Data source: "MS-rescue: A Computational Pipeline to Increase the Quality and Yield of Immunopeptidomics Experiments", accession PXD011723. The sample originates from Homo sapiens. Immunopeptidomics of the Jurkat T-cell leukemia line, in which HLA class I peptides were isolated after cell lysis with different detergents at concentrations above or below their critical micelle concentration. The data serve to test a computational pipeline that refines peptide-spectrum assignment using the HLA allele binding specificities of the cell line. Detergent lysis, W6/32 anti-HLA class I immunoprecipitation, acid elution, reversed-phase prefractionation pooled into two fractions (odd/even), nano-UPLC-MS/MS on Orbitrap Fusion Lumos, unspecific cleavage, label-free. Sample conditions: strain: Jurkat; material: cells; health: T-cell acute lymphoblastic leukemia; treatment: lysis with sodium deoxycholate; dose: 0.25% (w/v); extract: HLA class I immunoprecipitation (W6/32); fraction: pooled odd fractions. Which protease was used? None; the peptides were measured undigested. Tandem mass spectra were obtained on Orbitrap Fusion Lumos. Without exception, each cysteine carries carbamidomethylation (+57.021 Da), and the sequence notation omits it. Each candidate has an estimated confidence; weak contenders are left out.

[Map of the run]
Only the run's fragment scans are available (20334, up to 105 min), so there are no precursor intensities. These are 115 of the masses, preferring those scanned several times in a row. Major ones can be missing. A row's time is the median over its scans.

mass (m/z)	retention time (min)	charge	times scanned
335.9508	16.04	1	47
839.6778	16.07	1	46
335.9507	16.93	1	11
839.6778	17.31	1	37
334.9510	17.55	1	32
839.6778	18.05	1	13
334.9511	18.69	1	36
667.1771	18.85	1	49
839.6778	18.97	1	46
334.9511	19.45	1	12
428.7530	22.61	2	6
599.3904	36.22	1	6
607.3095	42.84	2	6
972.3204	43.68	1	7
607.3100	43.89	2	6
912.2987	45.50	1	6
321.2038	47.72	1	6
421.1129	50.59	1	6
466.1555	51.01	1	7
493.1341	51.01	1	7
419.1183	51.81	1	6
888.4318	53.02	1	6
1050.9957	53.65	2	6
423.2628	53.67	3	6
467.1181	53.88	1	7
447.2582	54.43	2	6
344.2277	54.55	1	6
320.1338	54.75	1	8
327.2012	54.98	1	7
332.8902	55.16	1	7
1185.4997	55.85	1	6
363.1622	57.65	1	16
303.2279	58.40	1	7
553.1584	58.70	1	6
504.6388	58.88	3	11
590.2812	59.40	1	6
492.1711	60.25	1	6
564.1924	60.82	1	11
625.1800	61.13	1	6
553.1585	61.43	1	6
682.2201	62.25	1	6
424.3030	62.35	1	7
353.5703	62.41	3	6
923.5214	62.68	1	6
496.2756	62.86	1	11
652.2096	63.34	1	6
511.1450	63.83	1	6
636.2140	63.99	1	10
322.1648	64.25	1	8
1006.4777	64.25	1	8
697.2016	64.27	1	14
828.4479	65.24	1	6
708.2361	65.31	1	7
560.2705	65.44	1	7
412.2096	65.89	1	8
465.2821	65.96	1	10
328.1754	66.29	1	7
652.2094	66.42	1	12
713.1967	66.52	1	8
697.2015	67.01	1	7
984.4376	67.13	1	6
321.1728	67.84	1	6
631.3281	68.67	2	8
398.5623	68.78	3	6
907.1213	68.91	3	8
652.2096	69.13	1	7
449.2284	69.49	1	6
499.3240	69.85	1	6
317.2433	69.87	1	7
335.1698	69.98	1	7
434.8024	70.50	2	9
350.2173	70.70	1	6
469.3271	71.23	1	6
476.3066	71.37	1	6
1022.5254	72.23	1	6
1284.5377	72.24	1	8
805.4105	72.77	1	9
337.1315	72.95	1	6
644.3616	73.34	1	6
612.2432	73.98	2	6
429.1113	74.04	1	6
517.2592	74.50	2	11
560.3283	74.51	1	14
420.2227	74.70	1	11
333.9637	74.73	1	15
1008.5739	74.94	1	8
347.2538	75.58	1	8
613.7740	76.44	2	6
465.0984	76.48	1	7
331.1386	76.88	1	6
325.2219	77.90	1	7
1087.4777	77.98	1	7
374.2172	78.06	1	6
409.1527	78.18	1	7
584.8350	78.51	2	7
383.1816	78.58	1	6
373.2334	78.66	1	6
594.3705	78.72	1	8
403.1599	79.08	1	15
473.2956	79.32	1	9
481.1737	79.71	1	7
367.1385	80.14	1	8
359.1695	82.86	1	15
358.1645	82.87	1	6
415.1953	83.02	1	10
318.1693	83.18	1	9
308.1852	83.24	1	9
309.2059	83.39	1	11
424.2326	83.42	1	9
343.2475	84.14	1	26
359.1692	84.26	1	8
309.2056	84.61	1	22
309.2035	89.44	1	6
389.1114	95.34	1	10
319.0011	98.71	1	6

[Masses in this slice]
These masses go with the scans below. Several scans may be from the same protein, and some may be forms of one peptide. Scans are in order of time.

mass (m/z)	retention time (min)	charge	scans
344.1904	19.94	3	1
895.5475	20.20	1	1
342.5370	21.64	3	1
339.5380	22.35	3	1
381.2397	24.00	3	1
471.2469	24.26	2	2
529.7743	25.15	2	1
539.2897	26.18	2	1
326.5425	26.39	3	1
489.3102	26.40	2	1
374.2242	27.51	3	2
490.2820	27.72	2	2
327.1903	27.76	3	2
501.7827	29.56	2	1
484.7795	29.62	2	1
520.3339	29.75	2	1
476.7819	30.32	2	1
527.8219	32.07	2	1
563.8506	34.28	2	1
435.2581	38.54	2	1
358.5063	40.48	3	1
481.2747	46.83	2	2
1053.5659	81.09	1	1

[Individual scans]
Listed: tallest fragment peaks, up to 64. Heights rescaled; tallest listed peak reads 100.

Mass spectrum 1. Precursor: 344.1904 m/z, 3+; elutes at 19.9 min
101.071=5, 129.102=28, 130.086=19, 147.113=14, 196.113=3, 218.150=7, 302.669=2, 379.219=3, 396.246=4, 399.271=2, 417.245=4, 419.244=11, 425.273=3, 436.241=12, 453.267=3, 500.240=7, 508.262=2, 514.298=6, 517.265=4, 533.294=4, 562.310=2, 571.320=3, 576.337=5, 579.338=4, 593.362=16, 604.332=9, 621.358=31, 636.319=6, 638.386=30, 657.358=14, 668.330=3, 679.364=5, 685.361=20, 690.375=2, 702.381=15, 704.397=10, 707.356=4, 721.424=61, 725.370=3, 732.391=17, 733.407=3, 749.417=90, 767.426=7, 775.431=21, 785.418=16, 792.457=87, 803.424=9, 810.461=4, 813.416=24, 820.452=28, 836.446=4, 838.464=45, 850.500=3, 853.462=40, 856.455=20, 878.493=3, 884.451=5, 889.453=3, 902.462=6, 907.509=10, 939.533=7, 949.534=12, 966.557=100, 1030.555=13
Labelled peaks:
147.113	y1
218.150	y2
417.245	y4
514.298	y5
571.320	y6
517.265	b4
685.361	b6
813.416	b7
884.451	b8
129.102	y1-H2O
130.086	y1-NH3
810.461	y8-CH4SO
396.246	b3-CH4SO
453.267	b4-CH4SO
500.240	b4-NH3
621.358	b6-CH4SO
668.330	b6-NH3
749.417	b7-CH4SO
820.452	b8-CH4SO
657.358	a6
785.418	a7
856.455	a8
1030.555	p
101.071	imm Q
Hits:
1. RM(+15.99)RGPAQAK (fairly high)
Protein: Keratinocyte-associated transmembrane protein 2 (KCT2, Q8NC54) (or a close relative)

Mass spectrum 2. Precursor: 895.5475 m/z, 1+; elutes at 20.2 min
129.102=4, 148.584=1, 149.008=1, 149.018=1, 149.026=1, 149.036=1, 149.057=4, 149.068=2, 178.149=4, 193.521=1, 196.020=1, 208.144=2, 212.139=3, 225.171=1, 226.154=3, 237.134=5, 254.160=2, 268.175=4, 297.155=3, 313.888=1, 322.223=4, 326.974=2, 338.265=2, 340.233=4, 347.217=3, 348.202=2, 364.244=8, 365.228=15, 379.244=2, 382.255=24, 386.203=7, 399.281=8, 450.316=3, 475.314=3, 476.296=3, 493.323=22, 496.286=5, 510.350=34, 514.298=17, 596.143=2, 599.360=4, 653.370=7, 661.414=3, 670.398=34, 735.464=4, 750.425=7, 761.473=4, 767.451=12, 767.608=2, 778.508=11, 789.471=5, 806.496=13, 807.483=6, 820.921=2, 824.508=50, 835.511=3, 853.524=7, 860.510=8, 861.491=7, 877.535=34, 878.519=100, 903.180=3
Labelled peaks:
386.203	y5
514.298	y6
670.398	y7
767.451	y8
226.154	b2
382.255	b3
510.350	b4
735.464	b7
806.496	b8
653.370	y7-NH3
750.425	y8-NH3
493.323	b4-NH3
661.414	b6-NH3
789.471	b8-NH3
778.508	a8
877.535	p-H2O
878.519	p-NH3
254.160	int PR
297.155	int PAGA
Hits:
1. KPRKPAGAA (high)
Protein: Histone H1.3 (H1-3, P16402)

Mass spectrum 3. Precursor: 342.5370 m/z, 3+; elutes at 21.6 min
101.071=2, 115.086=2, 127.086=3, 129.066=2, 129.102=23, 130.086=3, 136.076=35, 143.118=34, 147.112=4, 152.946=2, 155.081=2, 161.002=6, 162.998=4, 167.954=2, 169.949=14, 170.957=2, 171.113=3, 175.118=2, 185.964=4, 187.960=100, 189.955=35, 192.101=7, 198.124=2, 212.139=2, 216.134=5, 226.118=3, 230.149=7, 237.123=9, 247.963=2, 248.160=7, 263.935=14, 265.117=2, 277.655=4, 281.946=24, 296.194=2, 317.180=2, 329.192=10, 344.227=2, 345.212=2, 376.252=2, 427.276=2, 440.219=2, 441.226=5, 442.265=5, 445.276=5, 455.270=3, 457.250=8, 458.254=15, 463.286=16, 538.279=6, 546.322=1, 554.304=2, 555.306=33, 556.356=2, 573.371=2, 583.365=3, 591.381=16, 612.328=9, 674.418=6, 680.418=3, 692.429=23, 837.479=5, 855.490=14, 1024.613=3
Labelled peaks:
147.112	y1
248.160	y2
376.252	y3
463.286	y4
591.381	y5
296.194	y5^2
692.429	y6
855.490	y7
171.113	b2
129.102	y1-H2O
130.086	y1-NH3
230.149	y2-H2O
445.276	y4-H2O
573.371	y5-H2O
674.418	y6-H2O
837.479	y7-H2O
143.118	a2
317.180	int TKS
344.227	int KSK
136.076	imm Y
Hits:
1. GLYTKSKTK (high)
Protein: Polynucleotide 5'-hydroxyl-kinase NOL9 (NOL9, Q5SY16)

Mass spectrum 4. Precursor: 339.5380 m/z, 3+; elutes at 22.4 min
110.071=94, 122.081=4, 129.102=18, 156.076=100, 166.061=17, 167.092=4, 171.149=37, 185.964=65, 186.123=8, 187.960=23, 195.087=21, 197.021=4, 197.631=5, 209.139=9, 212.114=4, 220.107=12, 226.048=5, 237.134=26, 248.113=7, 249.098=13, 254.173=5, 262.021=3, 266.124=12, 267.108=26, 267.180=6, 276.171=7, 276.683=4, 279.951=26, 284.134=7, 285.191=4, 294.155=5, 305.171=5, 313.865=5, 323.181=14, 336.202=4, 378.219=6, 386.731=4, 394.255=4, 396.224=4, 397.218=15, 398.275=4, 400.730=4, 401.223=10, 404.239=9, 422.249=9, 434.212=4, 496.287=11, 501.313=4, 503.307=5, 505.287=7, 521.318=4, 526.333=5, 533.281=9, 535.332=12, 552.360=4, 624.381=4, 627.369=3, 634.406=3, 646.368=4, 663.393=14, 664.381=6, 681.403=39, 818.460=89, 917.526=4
Labelled peaks:
156.076	y1
284.134	y2
397.218	y3
496.287	y4
624.381	y5
681.403	y6
818.460	y7
917.526	y8
336.202	b3
521.318	b5
266.124	y2-H2O
267.108	y2-NH3
664.381	y6-NH3
401.223	y7-NH3^2
503.307	b5-H2O
171.149	a2
167.092	int HG-CO
186.123	int GK
195.087	int HG
209.139	int VH-CO
237.134	int VH
285.191	int GKV
294.155	int VHG
323.181	int HGK
398.275	int GKVL
422.249	int VHGK
110.071	imm H
Hits:
1. VVHGKVLQH (high)
Protein: Mitochondrial carrier homolog 2 (MTCH2, Q9Y6C9)

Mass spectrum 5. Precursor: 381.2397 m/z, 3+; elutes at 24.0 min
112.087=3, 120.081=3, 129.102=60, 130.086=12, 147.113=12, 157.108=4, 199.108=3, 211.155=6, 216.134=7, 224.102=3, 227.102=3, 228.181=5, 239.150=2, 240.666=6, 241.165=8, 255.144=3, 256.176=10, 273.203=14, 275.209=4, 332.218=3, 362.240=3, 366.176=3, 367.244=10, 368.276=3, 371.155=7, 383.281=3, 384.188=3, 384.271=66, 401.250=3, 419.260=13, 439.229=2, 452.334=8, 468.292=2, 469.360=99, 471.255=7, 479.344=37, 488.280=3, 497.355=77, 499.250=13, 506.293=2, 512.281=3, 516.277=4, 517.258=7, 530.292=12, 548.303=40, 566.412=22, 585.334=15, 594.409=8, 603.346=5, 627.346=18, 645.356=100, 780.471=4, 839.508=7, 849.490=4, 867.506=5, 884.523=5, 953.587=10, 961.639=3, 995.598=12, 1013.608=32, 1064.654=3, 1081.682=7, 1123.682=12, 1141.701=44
Labelled peaks:
147.113	y1
645.356	y6
1013.608	y9
384.271	b3
497.355	b4
995.598	b9
129.102	y1-H2O
130.086	y1-NH3
627.346	y6-H2O
367.244	b3-NH3
479.344	b4-H2O
240.666	b4-NH3^2
469.360	a4
1141.701	p
216.134	int KS
228.181	int RV-CO
256.176	int RV
112.087	imm R-NH3
Hits:
1. KRVLEKSPGK (low)
2. KRVLKESPGK (very low)
The order of two neighbouring residues is in doubt.
Protein: Methyl-CpG-binding protein 2 (MECP2, P51608), if the peptide is right

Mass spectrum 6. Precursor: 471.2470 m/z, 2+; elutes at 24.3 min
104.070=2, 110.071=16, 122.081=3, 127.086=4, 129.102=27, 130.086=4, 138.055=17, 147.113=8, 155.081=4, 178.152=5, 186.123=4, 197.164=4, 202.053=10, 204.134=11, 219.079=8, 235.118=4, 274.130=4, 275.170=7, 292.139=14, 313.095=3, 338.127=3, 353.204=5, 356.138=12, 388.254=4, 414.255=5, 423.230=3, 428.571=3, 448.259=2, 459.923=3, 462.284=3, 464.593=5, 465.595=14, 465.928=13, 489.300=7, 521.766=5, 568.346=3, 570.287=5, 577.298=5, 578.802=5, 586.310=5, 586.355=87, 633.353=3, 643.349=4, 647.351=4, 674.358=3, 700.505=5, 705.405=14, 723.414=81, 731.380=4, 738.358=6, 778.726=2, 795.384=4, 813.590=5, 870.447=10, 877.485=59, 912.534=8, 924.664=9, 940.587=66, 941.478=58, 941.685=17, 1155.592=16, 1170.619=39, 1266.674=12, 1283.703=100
Labelled peaks:
147.113	y1
204.134	y2
275.170	y3
388.254	y4
489.300	y5
586.355	y6
723.414	y7
870.447	y8
219.079	b2
356.138	b3
738.358	b7
795.384	b8
129.102	y1-H2O
130.086	y1-NH3
186.123	y2-H2O
568.346	y6-H2O
705.405	y7-H2O
353.204	y7-H2O^2
155.081	b2-CH4SO
292.139	b3-CH4SO
338.127	b3-H2O
674.358	b7-CH4SO
731.380	b8-CH4SO
110.071	imm H
Hits:
1. AM(+15.99)HPTLAGK (high)
Protein: Polyadenylate-binding protein 1 (PABPC1, P11940) (or a close relative)

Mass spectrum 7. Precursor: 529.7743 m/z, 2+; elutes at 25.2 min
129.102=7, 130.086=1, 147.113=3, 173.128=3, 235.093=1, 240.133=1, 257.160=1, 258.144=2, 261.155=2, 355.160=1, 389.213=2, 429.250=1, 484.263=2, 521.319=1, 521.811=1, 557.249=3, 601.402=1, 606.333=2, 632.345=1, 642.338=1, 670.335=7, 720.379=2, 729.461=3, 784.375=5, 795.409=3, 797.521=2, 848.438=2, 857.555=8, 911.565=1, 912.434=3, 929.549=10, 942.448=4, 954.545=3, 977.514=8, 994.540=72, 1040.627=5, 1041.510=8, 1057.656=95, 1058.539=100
Labelled peaks:
147.113	y1
389.213	y3
557.249	b5
670.335	b6
784.375	b7
912.434	b8
129.102	y1-H2O
130.086	y1-NH3
257.160	y2-H2O
258.144	y2-NH3
606.333	b6-CH4SO
720.379	b7-CH4SO
848.438	b8-CH4SO
642.338	a6
1058.539	p
Hits:
1. (-17.03)-QM(+15.99)RAAINQK (fairly high)
Protein: Transcription and mRNA export factor ENY2 (ENY2, Q9NPA8)

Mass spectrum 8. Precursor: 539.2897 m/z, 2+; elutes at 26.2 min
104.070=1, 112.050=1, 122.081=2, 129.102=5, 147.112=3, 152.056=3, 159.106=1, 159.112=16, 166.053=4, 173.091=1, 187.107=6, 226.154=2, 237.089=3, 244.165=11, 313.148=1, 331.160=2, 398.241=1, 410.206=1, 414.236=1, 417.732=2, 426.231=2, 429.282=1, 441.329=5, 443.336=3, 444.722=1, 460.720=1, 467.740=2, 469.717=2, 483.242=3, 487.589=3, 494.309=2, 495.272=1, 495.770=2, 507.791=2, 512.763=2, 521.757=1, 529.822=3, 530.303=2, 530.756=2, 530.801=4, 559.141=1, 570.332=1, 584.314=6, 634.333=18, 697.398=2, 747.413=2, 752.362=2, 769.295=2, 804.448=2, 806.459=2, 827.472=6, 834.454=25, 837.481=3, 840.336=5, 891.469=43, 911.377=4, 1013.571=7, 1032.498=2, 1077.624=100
Labelled peaks:
147.112	y1
634.333	y5
747.413	y6
834.454	y7
417.732	y7^2
891.469	y8
495.770	y9^2
187.107	b2
331.160	b4
697.398	b7
129.102	y1-H2O
570.332	y5-CH4SO
827.472	y8-CH4SO
313.148	b4-H2O
426.231	b5-H2O
159.112	a2
Hits:
1. SVGSIPRSM(+15.99)K (high)
Protein: DNA helicase MCM9 (MCM9, Q9NXL9)

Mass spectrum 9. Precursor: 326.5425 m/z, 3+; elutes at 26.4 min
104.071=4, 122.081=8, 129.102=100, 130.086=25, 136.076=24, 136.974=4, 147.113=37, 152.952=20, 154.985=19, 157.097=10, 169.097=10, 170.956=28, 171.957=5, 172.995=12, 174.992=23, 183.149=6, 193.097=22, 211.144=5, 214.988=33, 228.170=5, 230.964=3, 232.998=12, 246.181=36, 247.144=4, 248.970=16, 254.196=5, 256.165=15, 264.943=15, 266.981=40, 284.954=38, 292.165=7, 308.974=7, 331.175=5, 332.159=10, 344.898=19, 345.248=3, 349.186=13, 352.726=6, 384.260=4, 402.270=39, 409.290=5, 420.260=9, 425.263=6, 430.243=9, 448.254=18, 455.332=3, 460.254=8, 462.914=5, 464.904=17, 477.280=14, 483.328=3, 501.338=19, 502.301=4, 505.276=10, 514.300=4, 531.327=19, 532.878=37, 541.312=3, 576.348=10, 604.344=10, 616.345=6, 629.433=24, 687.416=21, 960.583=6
Labelled peaks:
147.113	y1
246.181	y2
345.248	y3
402.270	y4
501.338	y5
629.433	y6
425.263	y8^2
349.186	b3
477.280	b4
576.348	b5
129.102	y1-H2O
130.086	y1-NH3
228.170	y2-H2O
384.260	y4-H2O
169.097	b2-NH3
331.175	b3-H2O
332.159	b3-NH3
460.254	b4-NH3
616.345	b6-NH3
256.165	int VGV
448.254	int GYKV
136.076	imm Y
Hits:
1. KGYKVGVVK (high)
Protein: DNA mismatch repair protein Msh3 (MSH3, P20585)

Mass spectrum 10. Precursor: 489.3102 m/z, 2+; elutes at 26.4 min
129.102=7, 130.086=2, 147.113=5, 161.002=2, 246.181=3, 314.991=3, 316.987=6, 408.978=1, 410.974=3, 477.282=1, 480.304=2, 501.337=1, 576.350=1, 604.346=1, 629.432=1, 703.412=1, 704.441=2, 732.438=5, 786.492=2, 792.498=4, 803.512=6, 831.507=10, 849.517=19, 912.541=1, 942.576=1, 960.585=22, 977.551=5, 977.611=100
Same neutral mass as scan 9, at another charge and at about the same time. The peaks in common include scan 9's b4, b5, y1, y2, y5 and y6.
Labelled peaks:
147.113	y1
246.181	y2
501.337	y5
629.432	y6
792.498	y7
849.517	y8
477.282	b4
576.350	b5
732.438	b7
831.507	b8
129.102	y1-H2O
130.086	y1-NH3
704.441	a7
803.512	a8
480.304	p-H2O^2
977.611	p
Hits:
1. KGYKVGVVK (high)
Protein: DNA mismatch repair protein Msh3 (MSH3, P20585)

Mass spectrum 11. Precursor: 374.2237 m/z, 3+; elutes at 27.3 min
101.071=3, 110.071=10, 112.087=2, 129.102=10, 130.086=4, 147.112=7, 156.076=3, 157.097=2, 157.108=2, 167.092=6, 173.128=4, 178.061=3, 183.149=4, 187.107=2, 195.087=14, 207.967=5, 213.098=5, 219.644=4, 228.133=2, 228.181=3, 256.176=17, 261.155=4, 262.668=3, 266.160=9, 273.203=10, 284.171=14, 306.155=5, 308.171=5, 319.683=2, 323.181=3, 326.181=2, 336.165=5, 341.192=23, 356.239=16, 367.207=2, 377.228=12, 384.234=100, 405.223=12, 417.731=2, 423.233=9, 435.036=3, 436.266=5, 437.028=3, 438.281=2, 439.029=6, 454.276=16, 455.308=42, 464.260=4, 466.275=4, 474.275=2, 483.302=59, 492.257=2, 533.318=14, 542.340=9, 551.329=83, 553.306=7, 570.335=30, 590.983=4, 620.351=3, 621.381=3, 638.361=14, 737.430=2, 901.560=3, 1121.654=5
Labelled peaks:
156.076	y1
638.361	y6
319.683	y6^2
737.430	y7
384.234	b3
483.302	b4
464.260	y4-H2O
367.207	b3-NH3
466.275	b4-NH3
621.381	b6-H2O
356.239	a3
455.308	a4
101.071	imm Q
110.071	imm H
112.087	imm R-NH3
Hits:
1. LRNVGVQVVH (low)
Protein: Arylacetamide deacetylase-like 2 (AADACL2, Q6P093), if the peptide is right

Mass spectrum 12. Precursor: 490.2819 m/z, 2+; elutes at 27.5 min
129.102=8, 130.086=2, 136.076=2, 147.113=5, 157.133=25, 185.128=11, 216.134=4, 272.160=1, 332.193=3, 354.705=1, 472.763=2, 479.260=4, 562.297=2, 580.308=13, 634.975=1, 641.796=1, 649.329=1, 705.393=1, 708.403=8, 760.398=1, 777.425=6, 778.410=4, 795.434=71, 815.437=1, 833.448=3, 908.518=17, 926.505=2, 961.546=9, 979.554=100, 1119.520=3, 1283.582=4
Labelled peaks:
147.113	y1
332.193	y3
479.260	y4
580.308	y5
708.403	y6
354.705	y6^2
795.434	y7
908.518	y8
185.128	b2
272.160	b3
705.393	b7
833.448	b8
129.102	y1-H2O
130.086	y1-NH3
562.297	y5-H2O
777.425	y7-H2O
778.410	y7-NH3
815.437	b8-H2O
157.133	a2
979.554	p
216.134	int SK
Hits:
1. ALSKTFGQK (high)
Protein: SWI/SNF-related matrix-associated actin-dependent regulator of chromatin subfamily B member 1 (SMARCB1, Q12824)

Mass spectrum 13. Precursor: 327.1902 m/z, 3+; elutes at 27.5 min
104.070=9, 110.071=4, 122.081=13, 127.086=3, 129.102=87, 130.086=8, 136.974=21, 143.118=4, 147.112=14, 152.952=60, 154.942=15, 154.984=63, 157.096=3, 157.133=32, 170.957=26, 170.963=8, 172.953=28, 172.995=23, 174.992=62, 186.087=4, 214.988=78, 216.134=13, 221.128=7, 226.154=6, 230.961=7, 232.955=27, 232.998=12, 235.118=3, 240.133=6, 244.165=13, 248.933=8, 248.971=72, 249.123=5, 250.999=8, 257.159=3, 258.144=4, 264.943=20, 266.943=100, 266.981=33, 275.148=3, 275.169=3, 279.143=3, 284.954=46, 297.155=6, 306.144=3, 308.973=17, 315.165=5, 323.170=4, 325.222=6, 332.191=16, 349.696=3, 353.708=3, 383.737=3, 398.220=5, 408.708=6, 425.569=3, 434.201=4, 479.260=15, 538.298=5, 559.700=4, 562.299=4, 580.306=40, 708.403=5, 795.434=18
The same neutral mass as scan 12, at another charge and at about the same time. Recurring here: scan 12's y1, y3, y4, y5, y6 and y7.
Labelled peaks:
147.112	y1
275.169	y2
332.191	y3
479.260	y4
240.133	y4^2
580.306	y5
708.403	y6
795.434	y7
398.220	y7^2
129.102	y1-H2O
130.086	y1-NH3
257.159	y2-H2O
258.144	y2-NH3
315.165	y3-NH3
562.299	y5-H2O
157.133	a2
244.165	a3
Hits:
1. ALSKTFGQK (high)
Protein: SWI/SNF-related matrix-associated actin-dependent regulator of chromatin subfamily B member 1 (SMARCB1, Q12824)

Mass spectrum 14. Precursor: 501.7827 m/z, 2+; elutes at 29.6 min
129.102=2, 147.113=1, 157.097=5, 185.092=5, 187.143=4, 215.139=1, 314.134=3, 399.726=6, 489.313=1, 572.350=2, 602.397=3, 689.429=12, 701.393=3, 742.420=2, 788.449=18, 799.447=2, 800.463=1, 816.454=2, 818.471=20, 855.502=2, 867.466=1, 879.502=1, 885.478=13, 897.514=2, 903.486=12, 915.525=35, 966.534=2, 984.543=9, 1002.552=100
Labelled peaks:
489.313	y4
602.397	y5
689.429	y6
818.471	y7
915.525	y8
185.092	b2
314.134	b3
885.478	b8
800.463	y7-H2O
897.514	y8-H2O
867.466	b8-H2O
157.097	a2
1002.552	p
Hits:
1. SPESLRSKV (high)
Protein: Polyadenylate-binding protein 1 (PABPC1, P11940) (or a close relative)

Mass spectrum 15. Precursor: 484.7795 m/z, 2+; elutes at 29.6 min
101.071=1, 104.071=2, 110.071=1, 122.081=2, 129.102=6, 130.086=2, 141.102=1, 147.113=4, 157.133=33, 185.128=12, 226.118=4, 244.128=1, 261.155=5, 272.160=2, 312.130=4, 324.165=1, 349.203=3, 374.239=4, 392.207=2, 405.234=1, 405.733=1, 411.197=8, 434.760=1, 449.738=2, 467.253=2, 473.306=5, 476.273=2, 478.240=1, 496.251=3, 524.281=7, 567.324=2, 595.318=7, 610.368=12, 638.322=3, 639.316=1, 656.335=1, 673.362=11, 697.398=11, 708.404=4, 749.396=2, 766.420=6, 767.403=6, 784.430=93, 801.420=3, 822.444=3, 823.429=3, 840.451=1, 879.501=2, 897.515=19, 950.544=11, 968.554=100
Labelled peaks:
147.113	y1
261.155	y2
374.239	y3
473.306	y4
610.368	y5
697.398	y6
349.203	y6^2
784.430	y7
897.515	y8
185.128	b2
272.160	b3
496.251	b5
595.318	b6
708.404	b7
822.444	b8
129.102	y1-H2O
130.086	y1-NH3
244.128	y2-NH3
766.420	y7-H2O
767.403	y7-NH3
879.501	y8-H2O
478.240	b5-H2O
157.133	a2
567.324	a6
968.554	p
312.130	int SSH
324.165	int SHV
411.197	int SSHV
110.071	imm H
Hits:
1. ALSSHVLNK (high)
Protein: DNA polymerase zeta catalytic subunit (REV3L, O60673)

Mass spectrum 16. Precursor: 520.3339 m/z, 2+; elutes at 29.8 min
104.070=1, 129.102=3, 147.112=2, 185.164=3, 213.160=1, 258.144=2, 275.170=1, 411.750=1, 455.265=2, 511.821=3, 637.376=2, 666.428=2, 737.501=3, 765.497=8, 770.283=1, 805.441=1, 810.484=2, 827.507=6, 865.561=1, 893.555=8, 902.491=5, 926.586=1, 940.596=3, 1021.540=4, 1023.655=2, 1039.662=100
Labelled peaks:
147.112	y1
275.170	y2
827.507	y7
940.596	y8
213.160	b2
666.428	b6
765.497	b7
893.555	b8
129.102	y1-H2O
258.144	y2-NH3
810.484	y7-NH3
185.164	a2
737.501	a7
865.561	a8
511.821	p-NH3^2
1039.662	p
Hits:
1. VISRPIVQK (high)
Protein: Uncharacterized protein KIAA1958 (KIAA1958, Q8N8K9)

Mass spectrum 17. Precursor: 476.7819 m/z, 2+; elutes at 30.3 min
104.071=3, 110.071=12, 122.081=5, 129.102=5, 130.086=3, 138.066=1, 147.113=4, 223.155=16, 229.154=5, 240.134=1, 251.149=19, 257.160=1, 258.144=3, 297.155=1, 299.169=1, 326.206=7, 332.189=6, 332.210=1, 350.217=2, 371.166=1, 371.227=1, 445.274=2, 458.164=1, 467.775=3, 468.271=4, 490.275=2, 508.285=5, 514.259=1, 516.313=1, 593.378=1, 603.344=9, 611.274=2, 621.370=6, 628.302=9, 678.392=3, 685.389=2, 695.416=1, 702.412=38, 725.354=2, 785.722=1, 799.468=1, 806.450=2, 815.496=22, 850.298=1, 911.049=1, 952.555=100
Labelled peaks:
147.113	y1
332.189	y3
445.274	y4
516.313	y5
603.344	y6
702.412	y7
815.496	y8
251.149	b2
350.217	b3
508.285	b5
621.370	b6
678.392	b7
806.450	b8
129.102	y1-H2O
130.086	y1-NH3
257.160	y2-H2O
258.144	y2-NH3
685.389	y7-NH3
332.210	b3-H2O
490.275	b5-H2O
223.155	a2
593.378	a6
467.775	p-H2O^2
468.271	p-NH3^2
952.555	p
299.169	int IGQ
371.227	int LVSA
110.071	imm H
Hits:
1. HLVSAIGQK (high)
Protein: Cleavage and polyadenylation specificity factor subunit 1 (CPSF1, Q10570)

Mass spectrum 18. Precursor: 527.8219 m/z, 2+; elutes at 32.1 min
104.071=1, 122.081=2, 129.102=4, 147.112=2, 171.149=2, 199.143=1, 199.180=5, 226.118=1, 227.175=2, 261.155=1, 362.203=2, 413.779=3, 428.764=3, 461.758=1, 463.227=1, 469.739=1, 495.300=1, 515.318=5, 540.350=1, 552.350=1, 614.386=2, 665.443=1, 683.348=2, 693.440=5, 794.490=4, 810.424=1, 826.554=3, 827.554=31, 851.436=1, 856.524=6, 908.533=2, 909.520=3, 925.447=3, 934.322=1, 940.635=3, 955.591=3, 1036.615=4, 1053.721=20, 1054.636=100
Labelled peaks:
147.112	y1
261.155	y2
362.203	y3
227.175	b2
693.440	b6
794.490	b7
908.533	b8
129.102	y1-H2O
199.180	a2
665.443	a6
1054.636	p
Hits:
1. ILRNPVTNK (fairly high)
Protein: U2 small nuclear ribonucleoprotein A' (SNRPA1, P09661)
Probable second peptide in the scan: VVNKVPLTGK/2 at m/z 527.83, with b2 199.143, y5 515.318, b5 540.350, y6 614.386, y8 856.524, y9 955.591

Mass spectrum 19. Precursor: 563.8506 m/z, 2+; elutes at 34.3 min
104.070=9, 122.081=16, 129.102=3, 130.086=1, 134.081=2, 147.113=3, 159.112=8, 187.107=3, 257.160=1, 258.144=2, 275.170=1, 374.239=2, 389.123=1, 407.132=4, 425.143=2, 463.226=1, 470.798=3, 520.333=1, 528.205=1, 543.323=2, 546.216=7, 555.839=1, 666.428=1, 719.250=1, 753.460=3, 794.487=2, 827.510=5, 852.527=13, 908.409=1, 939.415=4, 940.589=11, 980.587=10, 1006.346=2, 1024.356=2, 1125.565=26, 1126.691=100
Relative to scan 16, the neutral mass is about 87.03 Da heavier. Shared peaks include scan 16's y1, y2, y7 and y8. Shifted by that mass: scan 16's b6 to 753.460 (b7 here), b7 to 852.527 (b8 here), b8 to 980.587 (b9 here).
Labelled peaks:
147.113	y1
275.170	y2
374.239	y3
827.510	y7
940.589	y8
470.798	y8^2
520.333	y9^2
187.107	b2
543.323	b5
753.460	b7
852.527	b8
980.587	b9
129.102	y1-H2O
130.086	y1-NH3
257.160	y2-H2O
258.144	y2-NH3
159.112	a2
1126.691	p
Hits:
1. SVISRPIVQK (high)
Protein: Uncharacterized protein KIAA1958 (KIAA1958, Q8N8K9)

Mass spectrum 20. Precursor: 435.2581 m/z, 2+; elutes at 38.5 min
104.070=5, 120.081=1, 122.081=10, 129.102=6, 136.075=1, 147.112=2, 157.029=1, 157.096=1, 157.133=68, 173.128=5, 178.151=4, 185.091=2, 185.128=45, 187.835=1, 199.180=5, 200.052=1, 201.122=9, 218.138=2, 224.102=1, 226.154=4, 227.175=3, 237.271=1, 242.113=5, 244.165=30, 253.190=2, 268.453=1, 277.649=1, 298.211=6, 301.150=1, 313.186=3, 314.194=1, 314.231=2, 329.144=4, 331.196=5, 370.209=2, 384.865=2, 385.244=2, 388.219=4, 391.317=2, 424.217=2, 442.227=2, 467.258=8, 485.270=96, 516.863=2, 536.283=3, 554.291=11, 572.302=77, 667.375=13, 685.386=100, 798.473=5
Labelled peaks:
147.112	y1
244.165	y2
331.196	y3
388.219	y4
485.270	y5
572.302	y6
685.386	y7
798.473	y8
185.128	b2
298.211	b3
385.244	b4
129.102	y1-H2O
226.154	y2-H2O
313.186	y3-H2O
370.209	y4-H2O
467.258	y5-H2O
554.291	y6-H2O
277.649	y6-H2O^2
667.375	y7-H2O
157.133	a2
157.096	int SP-CO
173.128	int LS-CO
185.091	int SP
199.180	int LL-CO
201.122	int LS
224.102	int SPG-H2O
227.175	int LL
242.113	int SPG
329.144	int SPGS
Hits:
1. ALLSPGSPK (high)
Protein: Akirin-1 (AKIRIN1, Q9H9L7)

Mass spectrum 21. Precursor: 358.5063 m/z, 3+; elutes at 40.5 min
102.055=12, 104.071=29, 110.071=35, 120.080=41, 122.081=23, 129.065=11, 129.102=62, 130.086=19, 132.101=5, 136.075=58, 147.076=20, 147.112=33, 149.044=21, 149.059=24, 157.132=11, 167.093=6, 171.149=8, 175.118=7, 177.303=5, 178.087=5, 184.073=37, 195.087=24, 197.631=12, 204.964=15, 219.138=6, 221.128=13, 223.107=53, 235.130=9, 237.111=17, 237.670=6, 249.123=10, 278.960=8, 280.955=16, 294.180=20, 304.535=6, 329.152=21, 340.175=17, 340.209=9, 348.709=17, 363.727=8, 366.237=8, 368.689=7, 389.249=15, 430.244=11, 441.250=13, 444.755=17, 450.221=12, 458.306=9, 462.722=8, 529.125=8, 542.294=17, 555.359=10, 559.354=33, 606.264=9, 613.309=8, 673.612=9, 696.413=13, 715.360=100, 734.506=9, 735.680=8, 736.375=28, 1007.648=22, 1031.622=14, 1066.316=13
Labelled peaks:
147.112	y1
294.180	y2
441.250	y3
221.128	y3^2
542.294	y4
340.175	y5^2
736.375	y6
368.689	y6^2
450.221	y7^2
129.102	y1-H2O
130.086	y1-NH3
147.076	a2
110.071	imm H
120.080	imm F
136.075	imm Y
Hits:
1. SSYGHTFFK (high)
Protein: Puratrophin-1 (PLEKHG4, Q58EX7)

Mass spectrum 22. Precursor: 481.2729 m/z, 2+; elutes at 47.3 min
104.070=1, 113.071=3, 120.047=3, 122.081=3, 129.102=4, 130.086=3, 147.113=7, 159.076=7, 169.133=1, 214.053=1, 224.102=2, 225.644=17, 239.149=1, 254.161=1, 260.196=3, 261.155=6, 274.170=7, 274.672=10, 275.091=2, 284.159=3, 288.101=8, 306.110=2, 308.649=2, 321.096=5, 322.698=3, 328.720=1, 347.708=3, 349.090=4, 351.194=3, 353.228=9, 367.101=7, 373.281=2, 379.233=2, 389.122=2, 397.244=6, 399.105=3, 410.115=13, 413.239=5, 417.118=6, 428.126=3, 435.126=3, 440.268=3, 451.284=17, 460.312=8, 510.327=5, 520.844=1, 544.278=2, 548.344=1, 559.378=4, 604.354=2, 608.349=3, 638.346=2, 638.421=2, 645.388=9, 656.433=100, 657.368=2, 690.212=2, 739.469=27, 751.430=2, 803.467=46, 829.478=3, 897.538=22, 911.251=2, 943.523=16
Labelled peaks:
147.113	y1
260.196	y2
373.281	y3
460.312	y4
559.378	y5
656.433	y6
328.720	y6^2
803.467	y7
159.076	b2
306.110	b3
129.102	y1-H2O
130.086	y1-NH3
638.421	y6-H2O
739.469	y7-CH4SO
288.101	b3-H2O
638.346	b7-CH4SO
751.430	b8-CH4SO
284.159	int PVS
397.244	int PVSL
510.327	int PVSLL
Hits:
1. GTM(+15.99)PVSLLK (high)
Protein: Nucleoporin Nup43 (NUP43, Q8NFH3)

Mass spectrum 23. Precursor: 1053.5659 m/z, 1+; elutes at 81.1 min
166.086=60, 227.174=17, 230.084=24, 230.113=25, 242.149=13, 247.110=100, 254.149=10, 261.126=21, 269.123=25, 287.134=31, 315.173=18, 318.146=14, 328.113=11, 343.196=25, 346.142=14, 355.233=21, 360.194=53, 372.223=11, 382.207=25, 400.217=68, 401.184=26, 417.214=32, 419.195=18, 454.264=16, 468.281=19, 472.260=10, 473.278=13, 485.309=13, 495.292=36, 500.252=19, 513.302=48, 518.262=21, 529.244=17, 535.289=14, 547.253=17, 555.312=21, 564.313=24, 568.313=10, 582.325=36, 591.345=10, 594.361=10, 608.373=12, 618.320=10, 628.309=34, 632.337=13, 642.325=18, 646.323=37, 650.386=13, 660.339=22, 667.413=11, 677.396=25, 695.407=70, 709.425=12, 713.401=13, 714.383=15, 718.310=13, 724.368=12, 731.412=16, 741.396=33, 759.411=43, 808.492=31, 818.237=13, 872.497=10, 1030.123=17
Labelled peaks:
247.110	b2
360.194	b3
417.214	b4
518.262	b5
646.323	b6
759.411	b7
872.497	b8
454.264	b5-CH4SO
500.252	b5-H2O
582.325	b6-CH4SO
628.309	b6-H2O
695.407	b7-CH4SO
741.396	b7-H2O
808.492	b8-CH4SO
731.412	a7
269.123	int GTQ-H2O
287.134	int GTQ
318.146	int M(+15.99)LG
343.196	int TQL
355.233	int QLL
400.217	int LGTQ
419.195	int M(+15.99)LGT
Hits:
1. VM(+15.99)LGTQLLY (high)
Protein: Mortality factor 4-like protein 1 (MORF4L1, Q9UBU8) (or a close relative)

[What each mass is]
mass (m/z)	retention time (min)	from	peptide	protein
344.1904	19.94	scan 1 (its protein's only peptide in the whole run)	RM(+15.99)RGPAQAK	KCT2 (or a close relative) (rests on one peptide)
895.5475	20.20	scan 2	KPRKPAGAA	H1-3
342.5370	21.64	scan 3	GLYTKSKTK	NOL9
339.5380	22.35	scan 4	VVHGKVLQH	MTCH2
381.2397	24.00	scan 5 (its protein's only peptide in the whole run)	KRVLEKSPGK (uncertain)	MECP2, if the peptide is right (rests on one peptide)
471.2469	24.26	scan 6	AM(+15.99)HPTLAGK	PABPC1 (or a close relative)
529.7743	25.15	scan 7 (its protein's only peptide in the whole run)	(-17.03)-QM(+15.99)RAAINQK	ENY2 (rests on one peptide)
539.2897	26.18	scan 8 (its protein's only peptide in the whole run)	SVGSIPRSM(+15.99)K	MCM9 (rests on one peptide)
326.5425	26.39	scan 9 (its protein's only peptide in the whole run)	KGYKVGVVK	MSH3 (rests on one peptide)
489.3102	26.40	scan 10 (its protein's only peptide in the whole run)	KGYKVGVVK	MSH3 (rests on one peptide)
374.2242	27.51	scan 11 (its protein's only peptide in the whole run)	LRNVGVQVVH (uncertain)	AADACL2, if the peptide is right (rests on one peptide)
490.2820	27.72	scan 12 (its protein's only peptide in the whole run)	ALSKTFGQK	SMARCB1 (rests on one peptide)
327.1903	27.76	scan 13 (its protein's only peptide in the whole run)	ALSKTFGQK	SMARCB1 (rests on one peptide)
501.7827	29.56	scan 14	SPESLRSKV	PABPC1 (or a close relative)
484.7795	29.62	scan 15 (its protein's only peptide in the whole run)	ALSSHVLNK	REV3L (rests on one peptide)
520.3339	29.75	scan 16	VISRPIVQK	KIAA1958
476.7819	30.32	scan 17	HLVSAIGQK	CPSF1
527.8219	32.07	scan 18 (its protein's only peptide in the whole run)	ILRNPVTNK	SNRPA1 (rests on one peptide)
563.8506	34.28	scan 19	SVISRPIVQK	KIAA1958
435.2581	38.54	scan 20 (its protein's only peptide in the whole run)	ALLSPGSPK	AKIRIN1 (rests on one peptide)
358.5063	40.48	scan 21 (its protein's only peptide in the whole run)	SSYGHTFFK	PLEKHG4 (rests on one peptide)
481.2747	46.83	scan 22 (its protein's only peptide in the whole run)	GTM(+15.99)PVSLLK	NUP43 (rests on one peptide)
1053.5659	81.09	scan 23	VM(+15.99)LGTQLLY	MORF4L1 (or a close relative)

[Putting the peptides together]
- Scans 6 and 14: 2 peptides of Polyadenylate-binding protein 1 (PABPC1, P11940). These scans cover residues 572-580 and 599-607 of its 636 residues. Each could also come from a close relative.
- Scans 16 and 19: 2 peptides of Uncharacterized protein KIAA1958 (KIAA1958, Q8N8K9). These scans cover residues 274-283 of its 716 residues.